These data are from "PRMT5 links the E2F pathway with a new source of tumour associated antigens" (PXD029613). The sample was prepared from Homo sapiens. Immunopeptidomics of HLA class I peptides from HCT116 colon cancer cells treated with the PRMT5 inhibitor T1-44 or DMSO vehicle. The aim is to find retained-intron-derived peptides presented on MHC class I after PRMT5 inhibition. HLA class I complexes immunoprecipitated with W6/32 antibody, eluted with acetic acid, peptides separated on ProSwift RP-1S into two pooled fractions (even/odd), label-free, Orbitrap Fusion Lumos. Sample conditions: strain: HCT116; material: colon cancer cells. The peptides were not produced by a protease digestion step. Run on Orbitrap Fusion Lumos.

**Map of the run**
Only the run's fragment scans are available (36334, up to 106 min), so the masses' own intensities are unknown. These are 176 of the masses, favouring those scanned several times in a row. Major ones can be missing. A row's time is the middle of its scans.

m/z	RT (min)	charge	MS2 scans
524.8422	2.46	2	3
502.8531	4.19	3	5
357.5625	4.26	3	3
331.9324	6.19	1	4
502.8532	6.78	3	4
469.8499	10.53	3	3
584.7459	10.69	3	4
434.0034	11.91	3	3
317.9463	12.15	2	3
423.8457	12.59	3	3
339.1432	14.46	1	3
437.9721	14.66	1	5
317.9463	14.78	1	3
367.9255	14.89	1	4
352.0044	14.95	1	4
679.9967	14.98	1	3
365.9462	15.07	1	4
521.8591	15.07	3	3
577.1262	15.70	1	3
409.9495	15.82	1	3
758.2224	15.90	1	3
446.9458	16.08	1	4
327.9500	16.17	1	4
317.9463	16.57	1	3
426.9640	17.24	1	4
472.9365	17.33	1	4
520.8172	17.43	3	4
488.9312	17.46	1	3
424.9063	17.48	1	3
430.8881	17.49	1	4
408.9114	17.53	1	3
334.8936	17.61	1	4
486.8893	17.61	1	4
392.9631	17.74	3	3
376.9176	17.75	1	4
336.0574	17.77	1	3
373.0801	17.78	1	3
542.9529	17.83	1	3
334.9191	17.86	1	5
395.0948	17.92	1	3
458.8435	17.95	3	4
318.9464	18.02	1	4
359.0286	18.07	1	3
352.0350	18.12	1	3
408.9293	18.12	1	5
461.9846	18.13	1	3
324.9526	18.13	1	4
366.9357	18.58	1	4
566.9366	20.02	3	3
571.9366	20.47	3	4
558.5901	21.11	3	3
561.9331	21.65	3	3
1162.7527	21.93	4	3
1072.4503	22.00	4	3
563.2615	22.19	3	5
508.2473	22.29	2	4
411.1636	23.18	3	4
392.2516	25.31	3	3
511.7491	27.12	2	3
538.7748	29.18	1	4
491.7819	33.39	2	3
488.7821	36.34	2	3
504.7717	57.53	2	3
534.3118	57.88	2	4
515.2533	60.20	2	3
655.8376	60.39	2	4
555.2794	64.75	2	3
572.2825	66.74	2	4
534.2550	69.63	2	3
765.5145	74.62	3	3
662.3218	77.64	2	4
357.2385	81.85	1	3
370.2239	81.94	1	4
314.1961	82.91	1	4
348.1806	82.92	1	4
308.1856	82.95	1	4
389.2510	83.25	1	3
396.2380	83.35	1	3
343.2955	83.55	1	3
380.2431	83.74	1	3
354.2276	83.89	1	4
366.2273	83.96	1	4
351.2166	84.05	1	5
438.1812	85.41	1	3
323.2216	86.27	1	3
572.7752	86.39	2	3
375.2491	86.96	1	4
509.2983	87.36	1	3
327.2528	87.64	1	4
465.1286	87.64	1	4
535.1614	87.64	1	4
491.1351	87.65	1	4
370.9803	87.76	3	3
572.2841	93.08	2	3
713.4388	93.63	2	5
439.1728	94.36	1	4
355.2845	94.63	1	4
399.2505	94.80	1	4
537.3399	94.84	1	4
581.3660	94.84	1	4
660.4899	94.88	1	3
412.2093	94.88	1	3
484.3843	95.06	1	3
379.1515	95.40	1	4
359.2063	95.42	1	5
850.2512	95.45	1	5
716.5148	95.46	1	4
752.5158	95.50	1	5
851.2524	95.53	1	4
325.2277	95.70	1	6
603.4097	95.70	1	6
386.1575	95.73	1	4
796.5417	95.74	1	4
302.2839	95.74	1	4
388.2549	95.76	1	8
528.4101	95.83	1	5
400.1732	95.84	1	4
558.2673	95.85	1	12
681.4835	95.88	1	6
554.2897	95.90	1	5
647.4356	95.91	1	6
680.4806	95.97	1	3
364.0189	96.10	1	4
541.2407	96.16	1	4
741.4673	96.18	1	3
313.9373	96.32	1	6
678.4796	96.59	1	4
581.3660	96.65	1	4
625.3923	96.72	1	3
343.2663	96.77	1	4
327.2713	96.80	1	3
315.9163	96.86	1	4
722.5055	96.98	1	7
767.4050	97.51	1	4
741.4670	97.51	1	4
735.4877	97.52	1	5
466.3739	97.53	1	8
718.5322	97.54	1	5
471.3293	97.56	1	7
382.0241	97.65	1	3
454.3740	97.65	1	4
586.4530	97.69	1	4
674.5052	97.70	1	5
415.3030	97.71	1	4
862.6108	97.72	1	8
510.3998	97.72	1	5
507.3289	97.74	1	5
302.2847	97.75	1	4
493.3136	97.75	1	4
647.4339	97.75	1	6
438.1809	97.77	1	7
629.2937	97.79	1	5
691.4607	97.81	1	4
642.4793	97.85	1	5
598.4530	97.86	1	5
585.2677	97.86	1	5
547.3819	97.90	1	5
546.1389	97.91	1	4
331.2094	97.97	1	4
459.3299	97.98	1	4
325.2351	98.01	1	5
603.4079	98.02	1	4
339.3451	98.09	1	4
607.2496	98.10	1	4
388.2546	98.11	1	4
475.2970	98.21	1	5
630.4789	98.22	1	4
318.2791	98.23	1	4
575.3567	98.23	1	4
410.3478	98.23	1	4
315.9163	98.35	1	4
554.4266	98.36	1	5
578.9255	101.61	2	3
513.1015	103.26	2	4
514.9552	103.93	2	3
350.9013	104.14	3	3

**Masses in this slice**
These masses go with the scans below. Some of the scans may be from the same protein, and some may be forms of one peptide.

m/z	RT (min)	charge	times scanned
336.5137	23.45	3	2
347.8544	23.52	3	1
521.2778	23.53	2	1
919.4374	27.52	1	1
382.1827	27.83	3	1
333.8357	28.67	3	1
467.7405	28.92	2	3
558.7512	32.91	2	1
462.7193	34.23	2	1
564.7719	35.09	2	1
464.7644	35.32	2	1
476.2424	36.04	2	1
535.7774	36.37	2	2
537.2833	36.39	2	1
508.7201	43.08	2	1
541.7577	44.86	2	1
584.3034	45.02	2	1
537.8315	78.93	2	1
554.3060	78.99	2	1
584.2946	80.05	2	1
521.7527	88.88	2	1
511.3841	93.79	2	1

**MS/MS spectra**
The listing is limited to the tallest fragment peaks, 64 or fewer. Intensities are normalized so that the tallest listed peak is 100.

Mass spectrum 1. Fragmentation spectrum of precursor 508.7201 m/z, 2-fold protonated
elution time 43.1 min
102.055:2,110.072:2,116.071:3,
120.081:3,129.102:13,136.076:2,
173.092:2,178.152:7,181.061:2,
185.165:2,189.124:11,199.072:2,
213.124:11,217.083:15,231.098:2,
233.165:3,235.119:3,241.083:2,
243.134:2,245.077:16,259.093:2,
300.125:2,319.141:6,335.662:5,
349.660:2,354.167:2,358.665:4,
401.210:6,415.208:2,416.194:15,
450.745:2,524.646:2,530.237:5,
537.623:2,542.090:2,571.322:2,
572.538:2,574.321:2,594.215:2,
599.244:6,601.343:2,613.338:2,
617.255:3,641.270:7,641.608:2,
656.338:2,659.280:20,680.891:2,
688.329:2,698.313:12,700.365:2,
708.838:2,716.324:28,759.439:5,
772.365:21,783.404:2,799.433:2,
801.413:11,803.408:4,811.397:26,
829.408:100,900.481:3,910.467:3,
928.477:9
Best match: DEIENPHY
Probability correct: 99%
Explained peaks:
102.055,imm E
110.072,imm H
136.076,imm Y
217.083,a2
245.077,b2
319.141,y2
416.194,y3
530.237,y4
641.270,y5-H2O
659.280,y5
772.365,y6

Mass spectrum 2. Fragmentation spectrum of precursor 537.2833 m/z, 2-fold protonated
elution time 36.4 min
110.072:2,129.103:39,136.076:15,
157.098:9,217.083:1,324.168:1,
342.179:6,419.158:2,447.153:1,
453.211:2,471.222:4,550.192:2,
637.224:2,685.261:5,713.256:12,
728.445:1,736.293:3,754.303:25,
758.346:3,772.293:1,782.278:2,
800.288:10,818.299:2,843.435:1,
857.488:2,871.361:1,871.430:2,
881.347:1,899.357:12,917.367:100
Best match: SEEQQRIIA
Probability correct: 90%
Explained peaks:
217.083,b2
728.445,y6
758.346,b6
843.435,a7
857.488,y7
871.430,b7

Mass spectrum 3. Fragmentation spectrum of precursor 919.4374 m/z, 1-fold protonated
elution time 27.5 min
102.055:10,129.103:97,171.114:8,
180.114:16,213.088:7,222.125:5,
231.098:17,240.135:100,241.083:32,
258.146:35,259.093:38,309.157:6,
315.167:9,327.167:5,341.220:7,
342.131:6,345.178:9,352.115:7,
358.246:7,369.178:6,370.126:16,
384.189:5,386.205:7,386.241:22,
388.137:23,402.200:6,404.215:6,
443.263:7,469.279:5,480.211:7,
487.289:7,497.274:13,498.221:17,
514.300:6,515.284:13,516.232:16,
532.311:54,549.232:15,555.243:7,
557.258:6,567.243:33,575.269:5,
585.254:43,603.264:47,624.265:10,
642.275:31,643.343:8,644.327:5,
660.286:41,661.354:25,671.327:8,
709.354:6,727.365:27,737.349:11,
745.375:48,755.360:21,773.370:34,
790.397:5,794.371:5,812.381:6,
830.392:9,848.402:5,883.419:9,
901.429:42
Best match: EEEKSGLGA
Probability correct: 85%
Runners-up: EEEKSGLQ 15%
Explained peaks, taking the likeliest candidate:
102.055,a1
171.114,int(GL)
231.098,a2
240.135,int(EK-H2O)
258.146,int(EK)
259.093,b2
315.167,int(SGLG)
327.167,int(EKS-H2O)
345.178,int(EKS)
386.205,y5-H2O
386.241,int(KSGL)
388.137,b3
402.200,int(EKSG)
404.215,y5
498.221,b4-H2O
514.300,y6-H2O
515.284,y6-NH3
516.232,b4
532.311,y6
575.269,a5
585.254,b5-H2O
603.264,b5
642.275,b6-H2O
643.343,y7-H2O
644.327,y7-NH3
660.286,b6
661.354,y7
745.375,a7
755.360,b7-H2O
773.370,b7
790.397,y8
812.381,b8-H2O
830.392,b8
901.429,parent-H2O

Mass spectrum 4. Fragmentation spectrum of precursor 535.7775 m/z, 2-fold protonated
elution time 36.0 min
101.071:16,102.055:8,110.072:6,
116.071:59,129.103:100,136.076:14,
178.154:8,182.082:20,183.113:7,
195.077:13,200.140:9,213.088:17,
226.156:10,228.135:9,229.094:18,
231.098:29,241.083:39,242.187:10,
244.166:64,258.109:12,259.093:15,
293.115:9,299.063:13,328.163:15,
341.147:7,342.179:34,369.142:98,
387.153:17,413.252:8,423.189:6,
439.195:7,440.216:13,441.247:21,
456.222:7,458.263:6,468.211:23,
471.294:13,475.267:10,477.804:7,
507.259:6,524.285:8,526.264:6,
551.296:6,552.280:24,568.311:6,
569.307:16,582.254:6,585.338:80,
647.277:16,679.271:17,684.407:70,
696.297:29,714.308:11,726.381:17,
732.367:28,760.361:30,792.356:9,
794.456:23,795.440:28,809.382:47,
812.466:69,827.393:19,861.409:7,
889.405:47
Best match: EEQVNNIKP
Probability correct: 99%
Explained peaks:
101.071,imm Q
102.055,a1
116.071,y1
200.140,int(QV-CO)
226.156,y2-H2O
228.135,int(QV)
229.094,int(NN)
231.098,a2
241.083,b2-H2O
242.187,int(IK)
244.166,y2
258.109,int(EQ)
259.093,b2
328.163,int(VNN)
342.179,int(QVN)
369.142,b3-H2O
387.153,b3
441.247,int(VNNI)
456.222,int(QVNN)
468.211,b4-H2O
471.294,y4
568.311,y5-NH3
582.254,b5-H2O
585.338,y5
684.407,y6
696.297,b6-H2O
714.308,b6
795.440,y7-NH3
809.382,b7-H2O
812.466,y7
827.393,b7

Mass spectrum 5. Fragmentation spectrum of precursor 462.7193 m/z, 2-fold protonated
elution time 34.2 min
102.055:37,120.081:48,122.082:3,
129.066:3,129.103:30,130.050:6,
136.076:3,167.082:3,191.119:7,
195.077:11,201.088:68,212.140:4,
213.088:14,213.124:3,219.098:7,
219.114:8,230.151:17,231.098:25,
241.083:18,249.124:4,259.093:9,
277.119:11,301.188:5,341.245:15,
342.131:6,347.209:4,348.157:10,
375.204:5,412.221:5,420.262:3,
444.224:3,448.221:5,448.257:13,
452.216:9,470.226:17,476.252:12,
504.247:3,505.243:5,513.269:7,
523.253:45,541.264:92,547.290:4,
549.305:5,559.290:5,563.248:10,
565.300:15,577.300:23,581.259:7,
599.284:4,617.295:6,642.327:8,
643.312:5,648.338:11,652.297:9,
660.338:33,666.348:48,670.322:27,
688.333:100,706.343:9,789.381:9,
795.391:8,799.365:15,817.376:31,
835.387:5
Best match: EETKAFEA
Probability correct: 99%
Explained peaks:
102.055,a1
120.081,imm F
191.119,int(AF-CO)
201.088,y2-H2O
212.140,int(TK-H2O)
219.098,y2
219.114,int(AF)
230.151,int(TK)
231.098,a2
241.083,b2-H2O
249.124,int(FE-CO)
259.093,b2
277.119,int(FE)
301.188,int(TKA)
342.131,b3-H2O
347.209,int(KAF)
348.157,y3-H2O
448.257,int(TKAF)
470.226,b4-H2O
476.252,int(KAFE)
541.264,b5-H2O
547.290,y5-H2O
565.300,y5
648.338,y6-H2O
666.348,y6
688.333,b6-H2O
706.343,b6
795.391,y7
817.376,b7-H2O
835.387,b7

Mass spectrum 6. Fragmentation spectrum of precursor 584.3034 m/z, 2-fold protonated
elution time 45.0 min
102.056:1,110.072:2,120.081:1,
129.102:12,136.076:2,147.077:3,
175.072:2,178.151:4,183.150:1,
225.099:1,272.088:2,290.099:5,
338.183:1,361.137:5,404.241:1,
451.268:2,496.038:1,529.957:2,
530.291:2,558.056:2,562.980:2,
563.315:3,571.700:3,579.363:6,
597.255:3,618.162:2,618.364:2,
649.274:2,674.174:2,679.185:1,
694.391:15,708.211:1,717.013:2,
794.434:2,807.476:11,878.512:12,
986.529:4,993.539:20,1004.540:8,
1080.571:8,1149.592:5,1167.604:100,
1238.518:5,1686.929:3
Best match: SSDALDKIRY
Probability correct: 99%
Explained peaks:
136.076,imm Y
147.077,a2
175.072,b2
272.088,b3-H2O
290.099,b3
338.183,y2
361.137,b4
404.241,y6²⁺
451.268,y3
579.363,y4
694.391,y5
807.476,y6
878.512,y7
986.529,b9
993.539,y8
1080.571,y9
1167.604,parent

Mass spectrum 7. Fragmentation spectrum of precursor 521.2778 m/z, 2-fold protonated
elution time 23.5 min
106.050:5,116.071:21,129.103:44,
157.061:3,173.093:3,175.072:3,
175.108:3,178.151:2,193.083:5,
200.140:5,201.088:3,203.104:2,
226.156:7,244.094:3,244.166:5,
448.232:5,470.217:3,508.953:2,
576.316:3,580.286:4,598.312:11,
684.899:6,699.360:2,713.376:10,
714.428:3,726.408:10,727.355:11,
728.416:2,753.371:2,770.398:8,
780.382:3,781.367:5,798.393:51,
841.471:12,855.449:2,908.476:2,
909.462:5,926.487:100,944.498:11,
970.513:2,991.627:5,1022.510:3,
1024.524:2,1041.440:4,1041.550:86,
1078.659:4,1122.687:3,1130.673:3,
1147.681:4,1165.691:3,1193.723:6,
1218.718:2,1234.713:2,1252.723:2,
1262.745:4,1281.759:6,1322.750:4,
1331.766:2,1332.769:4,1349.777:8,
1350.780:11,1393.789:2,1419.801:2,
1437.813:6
Best match: AEKHNFAKP
Probability correct: 99%
Explained peaks:
116.071,y1
173.093,a2
200.140,int(AK)
201.088,b2
226.156,y2-H2O
244.166,y2
448.232,b4-H2O
470.217,int(HNFA)
576.316,y5
580.286,b5
699.360,a6
713.376,y6
727.355,b6
770.398,a7
780.382,b7-H2O
781.367,b7-NH3
798.393,b7
841.471,y7
908.476,b8-H2O
909.462,b8-NH3
926.487,b8
970.513,y8
1041.550,parent

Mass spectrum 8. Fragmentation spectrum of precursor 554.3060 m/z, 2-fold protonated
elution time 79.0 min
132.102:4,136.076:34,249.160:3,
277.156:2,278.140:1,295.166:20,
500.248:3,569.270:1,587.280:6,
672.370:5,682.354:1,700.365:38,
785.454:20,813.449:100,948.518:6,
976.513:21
Best match: RLDDSLLYL
Probability correct: 99%
Explained peaks:
132.102,y1
136.076,imm Y
277.156,y2-H2O
295.166,y2
500.248,b4
569.270,b5-H2O
587.280,b5
672.370,a6
682.354,b6-H2O
700.365,b6
785.454,a7
813.449,b7
948.518,a8
976.513,b8

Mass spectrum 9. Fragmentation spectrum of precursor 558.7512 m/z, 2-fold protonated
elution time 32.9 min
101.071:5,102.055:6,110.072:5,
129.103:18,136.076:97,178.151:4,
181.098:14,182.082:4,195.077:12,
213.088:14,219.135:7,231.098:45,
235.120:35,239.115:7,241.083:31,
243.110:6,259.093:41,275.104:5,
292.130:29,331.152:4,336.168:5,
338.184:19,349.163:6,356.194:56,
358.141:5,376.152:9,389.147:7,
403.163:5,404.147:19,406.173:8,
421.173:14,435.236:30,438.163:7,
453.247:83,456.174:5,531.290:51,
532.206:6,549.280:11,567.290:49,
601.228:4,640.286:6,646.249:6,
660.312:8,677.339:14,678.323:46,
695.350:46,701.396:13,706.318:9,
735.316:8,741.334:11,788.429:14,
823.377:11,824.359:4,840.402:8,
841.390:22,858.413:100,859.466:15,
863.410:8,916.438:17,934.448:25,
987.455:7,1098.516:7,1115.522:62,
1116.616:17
Best match: EEYQNPHTV
Probability correct: 99%
Explained peaks:
101.071,imm Q
102.055,a1
110.072,imm H
136.076,imm Y
219.135,y2
231.098,a2
235.120,int(PH)
239.115,int(HT)
241.083,b2-H2O
243.110,int(QN)
259.093,b2
292.130,int(YQ)
336.168,int(PHT)
338.184,y3-H2O
349.163,int(NPH)
356.194,y3
403.163,int(EYQ-H2O)
404.147,b3-H2O
406.173,int(YQN)
421.173,int(EYQ)
435.236,y4-H2O
453.247,y4
532.206,b4-H2O
549.280,y5-H2O
567.290,y5
646.249,b5-H2O
677.339,y6-H2O
678.323,y6-NH3
695.350,y6
840.402,y7-H2O
841.390,y7-NH3
858.413,y7
987.455,y8

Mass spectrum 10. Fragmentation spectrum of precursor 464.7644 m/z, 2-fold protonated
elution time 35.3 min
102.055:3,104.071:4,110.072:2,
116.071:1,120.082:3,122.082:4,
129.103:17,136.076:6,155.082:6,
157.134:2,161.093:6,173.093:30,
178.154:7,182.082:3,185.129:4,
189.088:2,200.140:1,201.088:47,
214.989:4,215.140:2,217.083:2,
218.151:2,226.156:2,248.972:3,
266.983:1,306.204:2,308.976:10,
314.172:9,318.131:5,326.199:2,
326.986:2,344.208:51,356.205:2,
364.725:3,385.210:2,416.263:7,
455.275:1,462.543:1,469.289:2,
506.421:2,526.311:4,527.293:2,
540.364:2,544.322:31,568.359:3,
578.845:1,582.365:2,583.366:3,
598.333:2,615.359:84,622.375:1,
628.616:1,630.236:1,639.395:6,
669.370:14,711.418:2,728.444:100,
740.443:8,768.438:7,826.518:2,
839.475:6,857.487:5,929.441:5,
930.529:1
Best match: AELAQRVAA
Probability correct: 99%
Explained peaks:
102.055,imm E
157.134,int(LA-CO)
161.093,y2
173.093,a2
185.129,int(LA)
201.088,b2
314.172,b3
356.205,int(AQR)
364.725,y7²⁺
385.210,b4
416.263,y4
455.275,int(AQRV)
469.289,int(LAQR)
527.293,y5-NH3
544.322,y5
598.333,y6-NH3
615.359,y6
669.370,b6
711.418,y7-NH3
728.444,y7
740.443,a7
768.438,b7
839.475,b8
857.487,y8

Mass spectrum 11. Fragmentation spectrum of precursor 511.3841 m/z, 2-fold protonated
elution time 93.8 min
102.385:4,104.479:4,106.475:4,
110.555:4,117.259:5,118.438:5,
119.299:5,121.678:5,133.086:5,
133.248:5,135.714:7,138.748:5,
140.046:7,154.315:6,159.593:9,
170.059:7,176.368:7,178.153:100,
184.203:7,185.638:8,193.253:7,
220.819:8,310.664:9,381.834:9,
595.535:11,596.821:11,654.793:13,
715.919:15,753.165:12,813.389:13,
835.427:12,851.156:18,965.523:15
Best match: not identified

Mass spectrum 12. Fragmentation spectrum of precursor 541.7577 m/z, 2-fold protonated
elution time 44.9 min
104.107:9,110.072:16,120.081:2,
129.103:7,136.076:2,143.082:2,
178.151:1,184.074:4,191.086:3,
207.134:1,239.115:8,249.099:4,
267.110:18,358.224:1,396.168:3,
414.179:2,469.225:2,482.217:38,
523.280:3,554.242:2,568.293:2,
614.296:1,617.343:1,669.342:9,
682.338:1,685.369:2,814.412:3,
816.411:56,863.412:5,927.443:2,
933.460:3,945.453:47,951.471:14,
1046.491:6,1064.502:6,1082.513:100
Best match: HEFTVYRM
Probability correct: 99%
Explained peaks:
110.072,imm H
120.081,imm F
136.076,imm Y
239.115,a2
249.099,b2-H2O
267.110,b2
396.168,b3-H2O
414.179,b3
469.225,y3
568.293,y4
614.296,b5
669.342,y5
816.411,y6
927.443,y7-H2O
933.460,b7
945.453,y7
1082.513,parent

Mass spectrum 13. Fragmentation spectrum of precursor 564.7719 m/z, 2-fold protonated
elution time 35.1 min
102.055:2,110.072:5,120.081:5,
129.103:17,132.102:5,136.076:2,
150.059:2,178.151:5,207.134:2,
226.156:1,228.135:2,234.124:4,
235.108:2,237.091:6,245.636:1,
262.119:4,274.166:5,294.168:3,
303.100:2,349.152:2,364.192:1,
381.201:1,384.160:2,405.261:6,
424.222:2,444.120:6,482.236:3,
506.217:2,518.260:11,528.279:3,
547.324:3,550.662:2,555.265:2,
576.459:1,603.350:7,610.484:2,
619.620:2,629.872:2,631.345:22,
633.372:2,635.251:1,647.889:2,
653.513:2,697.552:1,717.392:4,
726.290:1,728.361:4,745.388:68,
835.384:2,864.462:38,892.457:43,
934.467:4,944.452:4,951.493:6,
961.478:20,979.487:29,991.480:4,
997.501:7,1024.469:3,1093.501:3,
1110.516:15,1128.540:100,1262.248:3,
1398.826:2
Best match: HRSHLNFSM
Probability correct: 99%
Explained peaks:
110.072,imm H
120.081,imm F
150.059,y1
228.135,int(LN)
234.124,int(NF-CO)
235.108,int(FS)
237.091,y2
262.119,int(NF)
294.168,b2
349.152,int(NFS)
364.192,b6-H2O²⁺
381.201,b3
384.160,y3
518.260,b4
603.350,a5
631.345,b5
717.392,a6
728.361,b6-NH3
745.388,b6
835.384,y7
864.462,a7
892.457,b7
951.493,a8
961.478,b8-H2O
979.487,b8
991.480,y8
1128.540,parent

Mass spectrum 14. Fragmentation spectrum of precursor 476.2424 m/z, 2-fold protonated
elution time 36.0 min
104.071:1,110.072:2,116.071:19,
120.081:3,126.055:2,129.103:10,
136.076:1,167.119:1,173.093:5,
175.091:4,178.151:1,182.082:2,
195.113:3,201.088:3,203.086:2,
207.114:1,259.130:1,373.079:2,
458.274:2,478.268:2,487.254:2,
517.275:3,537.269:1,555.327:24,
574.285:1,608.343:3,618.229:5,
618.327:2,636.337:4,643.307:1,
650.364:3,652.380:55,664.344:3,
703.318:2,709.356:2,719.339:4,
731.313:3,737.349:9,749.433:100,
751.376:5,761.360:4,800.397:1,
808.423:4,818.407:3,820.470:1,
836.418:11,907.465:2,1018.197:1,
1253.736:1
Best match: AEGTKSYVP
Probability correct: 99%
Explained peaks:
116.071,y1
136.076,imm Y
173.093,a2
201.088,b2
487.254,b5
574.285,b6
709.356,a7
719.339,b7-H2O
737.349,b7
808.423,a8
818.407,b8-H2O
836.418,b8

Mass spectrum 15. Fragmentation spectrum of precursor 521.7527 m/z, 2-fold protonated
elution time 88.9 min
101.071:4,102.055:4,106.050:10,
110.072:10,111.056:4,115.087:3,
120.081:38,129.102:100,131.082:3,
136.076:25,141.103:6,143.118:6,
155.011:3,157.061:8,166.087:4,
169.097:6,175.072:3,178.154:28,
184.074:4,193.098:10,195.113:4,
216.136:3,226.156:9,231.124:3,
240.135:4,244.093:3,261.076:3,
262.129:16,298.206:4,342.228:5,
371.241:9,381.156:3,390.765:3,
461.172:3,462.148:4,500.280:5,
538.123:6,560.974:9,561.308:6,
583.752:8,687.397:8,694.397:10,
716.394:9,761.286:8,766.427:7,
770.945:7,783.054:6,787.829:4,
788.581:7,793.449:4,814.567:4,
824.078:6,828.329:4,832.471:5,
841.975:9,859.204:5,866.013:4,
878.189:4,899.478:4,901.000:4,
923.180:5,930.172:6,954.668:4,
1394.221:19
Best match: not identified

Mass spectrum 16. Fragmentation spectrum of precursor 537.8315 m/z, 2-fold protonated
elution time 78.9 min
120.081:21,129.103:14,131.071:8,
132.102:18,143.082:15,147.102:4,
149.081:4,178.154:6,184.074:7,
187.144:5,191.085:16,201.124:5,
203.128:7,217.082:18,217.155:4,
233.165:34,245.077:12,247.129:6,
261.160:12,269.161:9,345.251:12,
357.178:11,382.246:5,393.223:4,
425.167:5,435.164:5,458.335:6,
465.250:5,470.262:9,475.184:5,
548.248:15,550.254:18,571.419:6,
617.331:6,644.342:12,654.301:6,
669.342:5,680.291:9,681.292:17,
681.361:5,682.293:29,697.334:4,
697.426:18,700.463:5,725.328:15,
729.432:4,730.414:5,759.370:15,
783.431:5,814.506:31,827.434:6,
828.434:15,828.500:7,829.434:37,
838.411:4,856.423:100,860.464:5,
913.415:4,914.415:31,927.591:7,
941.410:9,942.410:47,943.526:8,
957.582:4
Best match: FLNELIKVV
Probability correct: 99%
Explained peaks:
120.081,imm F
217.155,y2
233.165,a2
261.160,b2
345.251,y3
458.335,y4
571.419,y5
617.331,b5
700.463,y6
730.414,b6
814.506,y7
927.591,y8
957.582,b8

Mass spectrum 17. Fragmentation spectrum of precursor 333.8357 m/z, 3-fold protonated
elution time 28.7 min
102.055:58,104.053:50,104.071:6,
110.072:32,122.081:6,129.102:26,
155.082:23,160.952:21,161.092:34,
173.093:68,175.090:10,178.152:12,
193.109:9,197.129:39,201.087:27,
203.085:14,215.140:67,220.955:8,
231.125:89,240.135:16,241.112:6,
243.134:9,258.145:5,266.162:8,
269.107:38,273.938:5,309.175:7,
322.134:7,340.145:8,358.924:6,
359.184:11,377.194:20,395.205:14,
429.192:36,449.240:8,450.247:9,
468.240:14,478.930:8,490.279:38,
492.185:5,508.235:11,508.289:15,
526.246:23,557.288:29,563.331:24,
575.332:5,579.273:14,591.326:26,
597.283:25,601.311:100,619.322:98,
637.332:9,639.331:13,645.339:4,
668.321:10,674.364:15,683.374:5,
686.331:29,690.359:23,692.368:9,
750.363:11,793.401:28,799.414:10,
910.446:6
Best match: AELEKHMAA
Probability correct: 99%
Explained peaks:
102.055,imm E
104.053,imm M
110.072,imm H
161.092,y2
173.093,a2
201.087,b2
340.145,int(HMA)
377.194,int(EKH-H2O)
395.205,int(EKH)
429.192,y4
468.240,int(KHMA)
508.289,int(LEKH)
526.246,int(EKHM)
557.288,y5
668.321,y6-H2O
686.331,y6
690.359,b6-H2O
799.414,y7
910.446,b8

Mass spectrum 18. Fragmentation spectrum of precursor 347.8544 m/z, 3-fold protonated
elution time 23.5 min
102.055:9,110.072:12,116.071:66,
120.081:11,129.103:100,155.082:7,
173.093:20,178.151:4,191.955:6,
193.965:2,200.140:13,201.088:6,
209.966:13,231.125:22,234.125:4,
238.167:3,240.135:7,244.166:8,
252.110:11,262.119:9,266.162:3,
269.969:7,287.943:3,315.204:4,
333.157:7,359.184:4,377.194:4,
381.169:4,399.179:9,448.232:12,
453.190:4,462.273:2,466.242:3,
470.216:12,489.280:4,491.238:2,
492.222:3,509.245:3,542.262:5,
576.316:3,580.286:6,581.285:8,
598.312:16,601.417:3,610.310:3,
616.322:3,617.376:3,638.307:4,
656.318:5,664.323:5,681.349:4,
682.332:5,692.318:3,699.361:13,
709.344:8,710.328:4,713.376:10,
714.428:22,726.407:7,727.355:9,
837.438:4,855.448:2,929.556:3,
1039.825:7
The same neutral mass as scan 7, in a different charge state and at about the same time. Recurring here: scan 7's b2, b5, b6, y1, y2, y5 and y6.
Best match: AEKHNFAKP
Probability correct: 99%
Explained peaks:
102.055,imm E
110.072,imm H
116.071,y1
120.081,imm F
173.093,a2
201.088,b2
244.166,y2
315.204,y3
333.157,int(NFA)
399.179,int(HNF)
448.232,b4-H2O
462.273,y4
466.242,b4
470.216,int(HNFA)
509.245,int(EKHN)
576.316,y5
580.286,b5
699.361,a6
709.344,b6-H2O
710.328,b6-NH3
713.376,y6
727.355,b6

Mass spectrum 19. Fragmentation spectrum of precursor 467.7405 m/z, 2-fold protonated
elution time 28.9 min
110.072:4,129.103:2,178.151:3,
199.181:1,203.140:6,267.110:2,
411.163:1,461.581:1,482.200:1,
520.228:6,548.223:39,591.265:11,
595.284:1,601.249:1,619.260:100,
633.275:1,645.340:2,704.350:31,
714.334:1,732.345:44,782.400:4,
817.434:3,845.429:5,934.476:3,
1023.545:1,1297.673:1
Best match: HESGHAIIA
Probability correct: 99%
Explained peaks:
110.072,imm H
203.140,y2
267.110,b2
411.163,b4
520.228,a5
548.223,b5
591.265,a6
601.249,b6-H2O
619.260,b6
704.350,a7
714.334,b7-H2O
732.345,b7
817.434,a8
845.429,b8
934.476,parent

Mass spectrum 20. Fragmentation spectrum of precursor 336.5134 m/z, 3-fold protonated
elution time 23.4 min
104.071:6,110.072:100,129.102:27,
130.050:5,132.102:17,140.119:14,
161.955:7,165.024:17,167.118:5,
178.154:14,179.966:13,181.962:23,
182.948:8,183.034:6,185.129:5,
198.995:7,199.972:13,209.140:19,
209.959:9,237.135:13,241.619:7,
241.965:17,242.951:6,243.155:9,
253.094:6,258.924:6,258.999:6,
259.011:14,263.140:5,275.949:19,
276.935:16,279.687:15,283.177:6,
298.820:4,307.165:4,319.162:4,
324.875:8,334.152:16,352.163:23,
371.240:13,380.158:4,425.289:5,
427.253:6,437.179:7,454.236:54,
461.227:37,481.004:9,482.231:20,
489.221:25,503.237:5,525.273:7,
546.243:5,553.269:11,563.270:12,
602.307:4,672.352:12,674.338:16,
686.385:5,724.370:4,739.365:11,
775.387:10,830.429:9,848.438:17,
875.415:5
Best match: HVDHGKTTL
Probability correct: 99%
Explained peaks:
110.072,imm H
132.102,y1
209.140,a2
237.135,b2
334.152,b3-H2O
352.163,b3
461.227,a4
489.221,b4
546.243,b5
674.338,b6
775.387,b7

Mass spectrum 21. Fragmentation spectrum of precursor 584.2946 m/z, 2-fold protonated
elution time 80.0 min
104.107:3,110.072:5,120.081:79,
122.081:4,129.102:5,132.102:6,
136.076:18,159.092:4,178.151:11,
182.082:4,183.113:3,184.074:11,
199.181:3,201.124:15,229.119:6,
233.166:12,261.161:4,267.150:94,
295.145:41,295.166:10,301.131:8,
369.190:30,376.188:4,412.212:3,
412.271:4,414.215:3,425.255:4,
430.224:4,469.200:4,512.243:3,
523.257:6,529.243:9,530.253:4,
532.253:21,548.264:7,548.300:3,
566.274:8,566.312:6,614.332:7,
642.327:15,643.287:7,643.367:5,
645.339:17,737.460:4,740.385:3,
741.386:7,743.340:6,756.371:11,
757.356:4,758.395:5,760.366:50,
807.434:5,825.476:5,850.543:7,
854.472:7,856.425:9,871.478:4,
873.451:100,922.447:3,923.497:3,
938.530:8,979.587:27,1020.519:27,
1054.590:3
Best match: FFLDIYHNV
Probability correct: 99%
Explained peaks:
110.072,imm H
120.081,imm F
136.076,imm Y
201.124,int(LD-CO)
229.119,int(LD)
233.166,int(FL-CO)
261.161,int(FL)
267.150,a2
295.145,b2
301.131,int(YH)
369.190,y3
376.188,int(FLD)
414.215,int(IYH)
523.257,b4
529.243,int(DIYH)
532.253,y4
645.339,y5
743.340,y6-NH3
760.366,y6
856.425,y7-NH3
873.451,y7
1020.519,y8

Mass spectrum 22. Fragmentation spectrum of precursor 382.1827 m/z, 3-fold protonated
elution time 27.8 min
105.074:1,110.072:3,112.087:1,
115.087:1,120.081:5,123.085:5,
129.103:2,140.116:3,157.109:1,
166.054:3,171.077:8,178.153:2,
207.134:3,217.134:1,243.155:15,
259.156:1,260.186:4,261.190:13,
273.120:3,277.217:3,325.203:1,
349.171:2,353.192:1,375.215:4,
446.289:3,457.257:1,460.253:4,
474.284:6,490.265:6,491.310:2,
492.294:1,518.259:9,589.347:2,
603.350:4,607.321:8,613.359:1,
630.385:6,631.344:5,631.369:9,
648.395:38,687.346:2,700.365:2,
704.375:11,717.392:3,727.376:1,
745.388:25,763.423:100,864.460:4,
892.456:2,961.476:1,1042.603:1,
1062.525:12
Against scan 13, the neutral mass is about 16.00 Da heavier. Recurring here: that scan's b4, b5, b6 and b7. Moved by the same mass: scan 13's y1 to 166.054.
Best match: HRSHLNFSM[+15.9949]
Probability correct: 99%
Explained peaks:
110.072,imm H
112.087,imm R-NH3
120.081,imm F
166.054,y1
490.265,a4
518.259,b4
603.350,a5
631.344,b5
717.392,a6
727.376,b6-H2O
745.388,b6
864.460,a7
892.456,b7
961.476,b8-H2O

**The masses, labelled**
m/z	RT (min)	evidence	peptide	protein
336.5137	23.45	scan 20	HVDHGKTTL	TUFM (or a close relative)
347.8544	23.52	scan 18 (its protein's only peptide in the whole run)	AEKHNFAKP	THG1L (rests on one peptide)
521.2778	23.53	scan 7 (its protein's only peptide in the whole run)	AEKHNFAKP	THG1L (rests on one peptide)
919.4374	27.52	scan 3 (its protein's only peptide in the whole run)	EEEKSGLGA	ZNG1E (or a close relative) (rests on one peptide)
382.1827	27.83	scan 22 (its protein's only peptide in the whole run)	HRSHLNFSM[+15.9949]	NUP153 (rests on one peptide)
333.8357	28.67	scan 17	AELEKHMAA	RRBP1
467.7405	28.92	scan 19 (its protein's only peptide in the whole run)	HESGHAIIA	YME1L1 (rests on one peptide)
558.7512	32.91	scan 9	EEYQNPHTV	PHKA1
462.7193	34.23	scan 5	EETKAFEA	FNDC3A
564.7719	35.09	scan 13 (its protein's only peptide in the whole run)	HRSHLNFSM	NUP153 (rests on one peptide)
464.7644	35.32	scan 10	AELAQRVAA	PPFIA1
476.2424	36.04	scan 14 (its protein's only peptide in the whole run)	AEGTKSYVP	KIF5A (rests on one peptide)
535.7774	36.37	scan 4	EEQVNNIKP	DIAPH3
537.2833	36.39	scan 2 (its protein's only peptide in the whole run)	SEEQQRIIA	VDR (rests on one peptide)
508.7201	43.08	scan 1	DEIENPHY	FNDC3A
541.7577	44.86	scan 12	HEFTVYRM	NCLN
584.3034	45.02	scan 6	SSDALDKIRY	HSP90AA1
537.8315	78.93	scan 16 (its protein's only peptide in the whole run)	FLNELIKVV	GGA1 (or a close relative) (rests on one peptide)
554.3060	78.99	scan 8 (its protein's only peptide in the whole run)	RLDDSLLYL	MRPL19 (rests on one peptide)
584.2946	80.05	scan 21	FFLDIYHNV	DYNC1H1
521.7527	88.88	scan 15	unlabelled	-
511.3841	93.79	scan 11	unlabelled	-

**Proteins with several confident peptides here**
- Scans 1 and 5: 2 peptides of Fibronectin type-III domain-containing protein 3A (FNDC3A, Q9Y2H6). These scans cover residues 257-264 and 865-872 of its 1198 residues.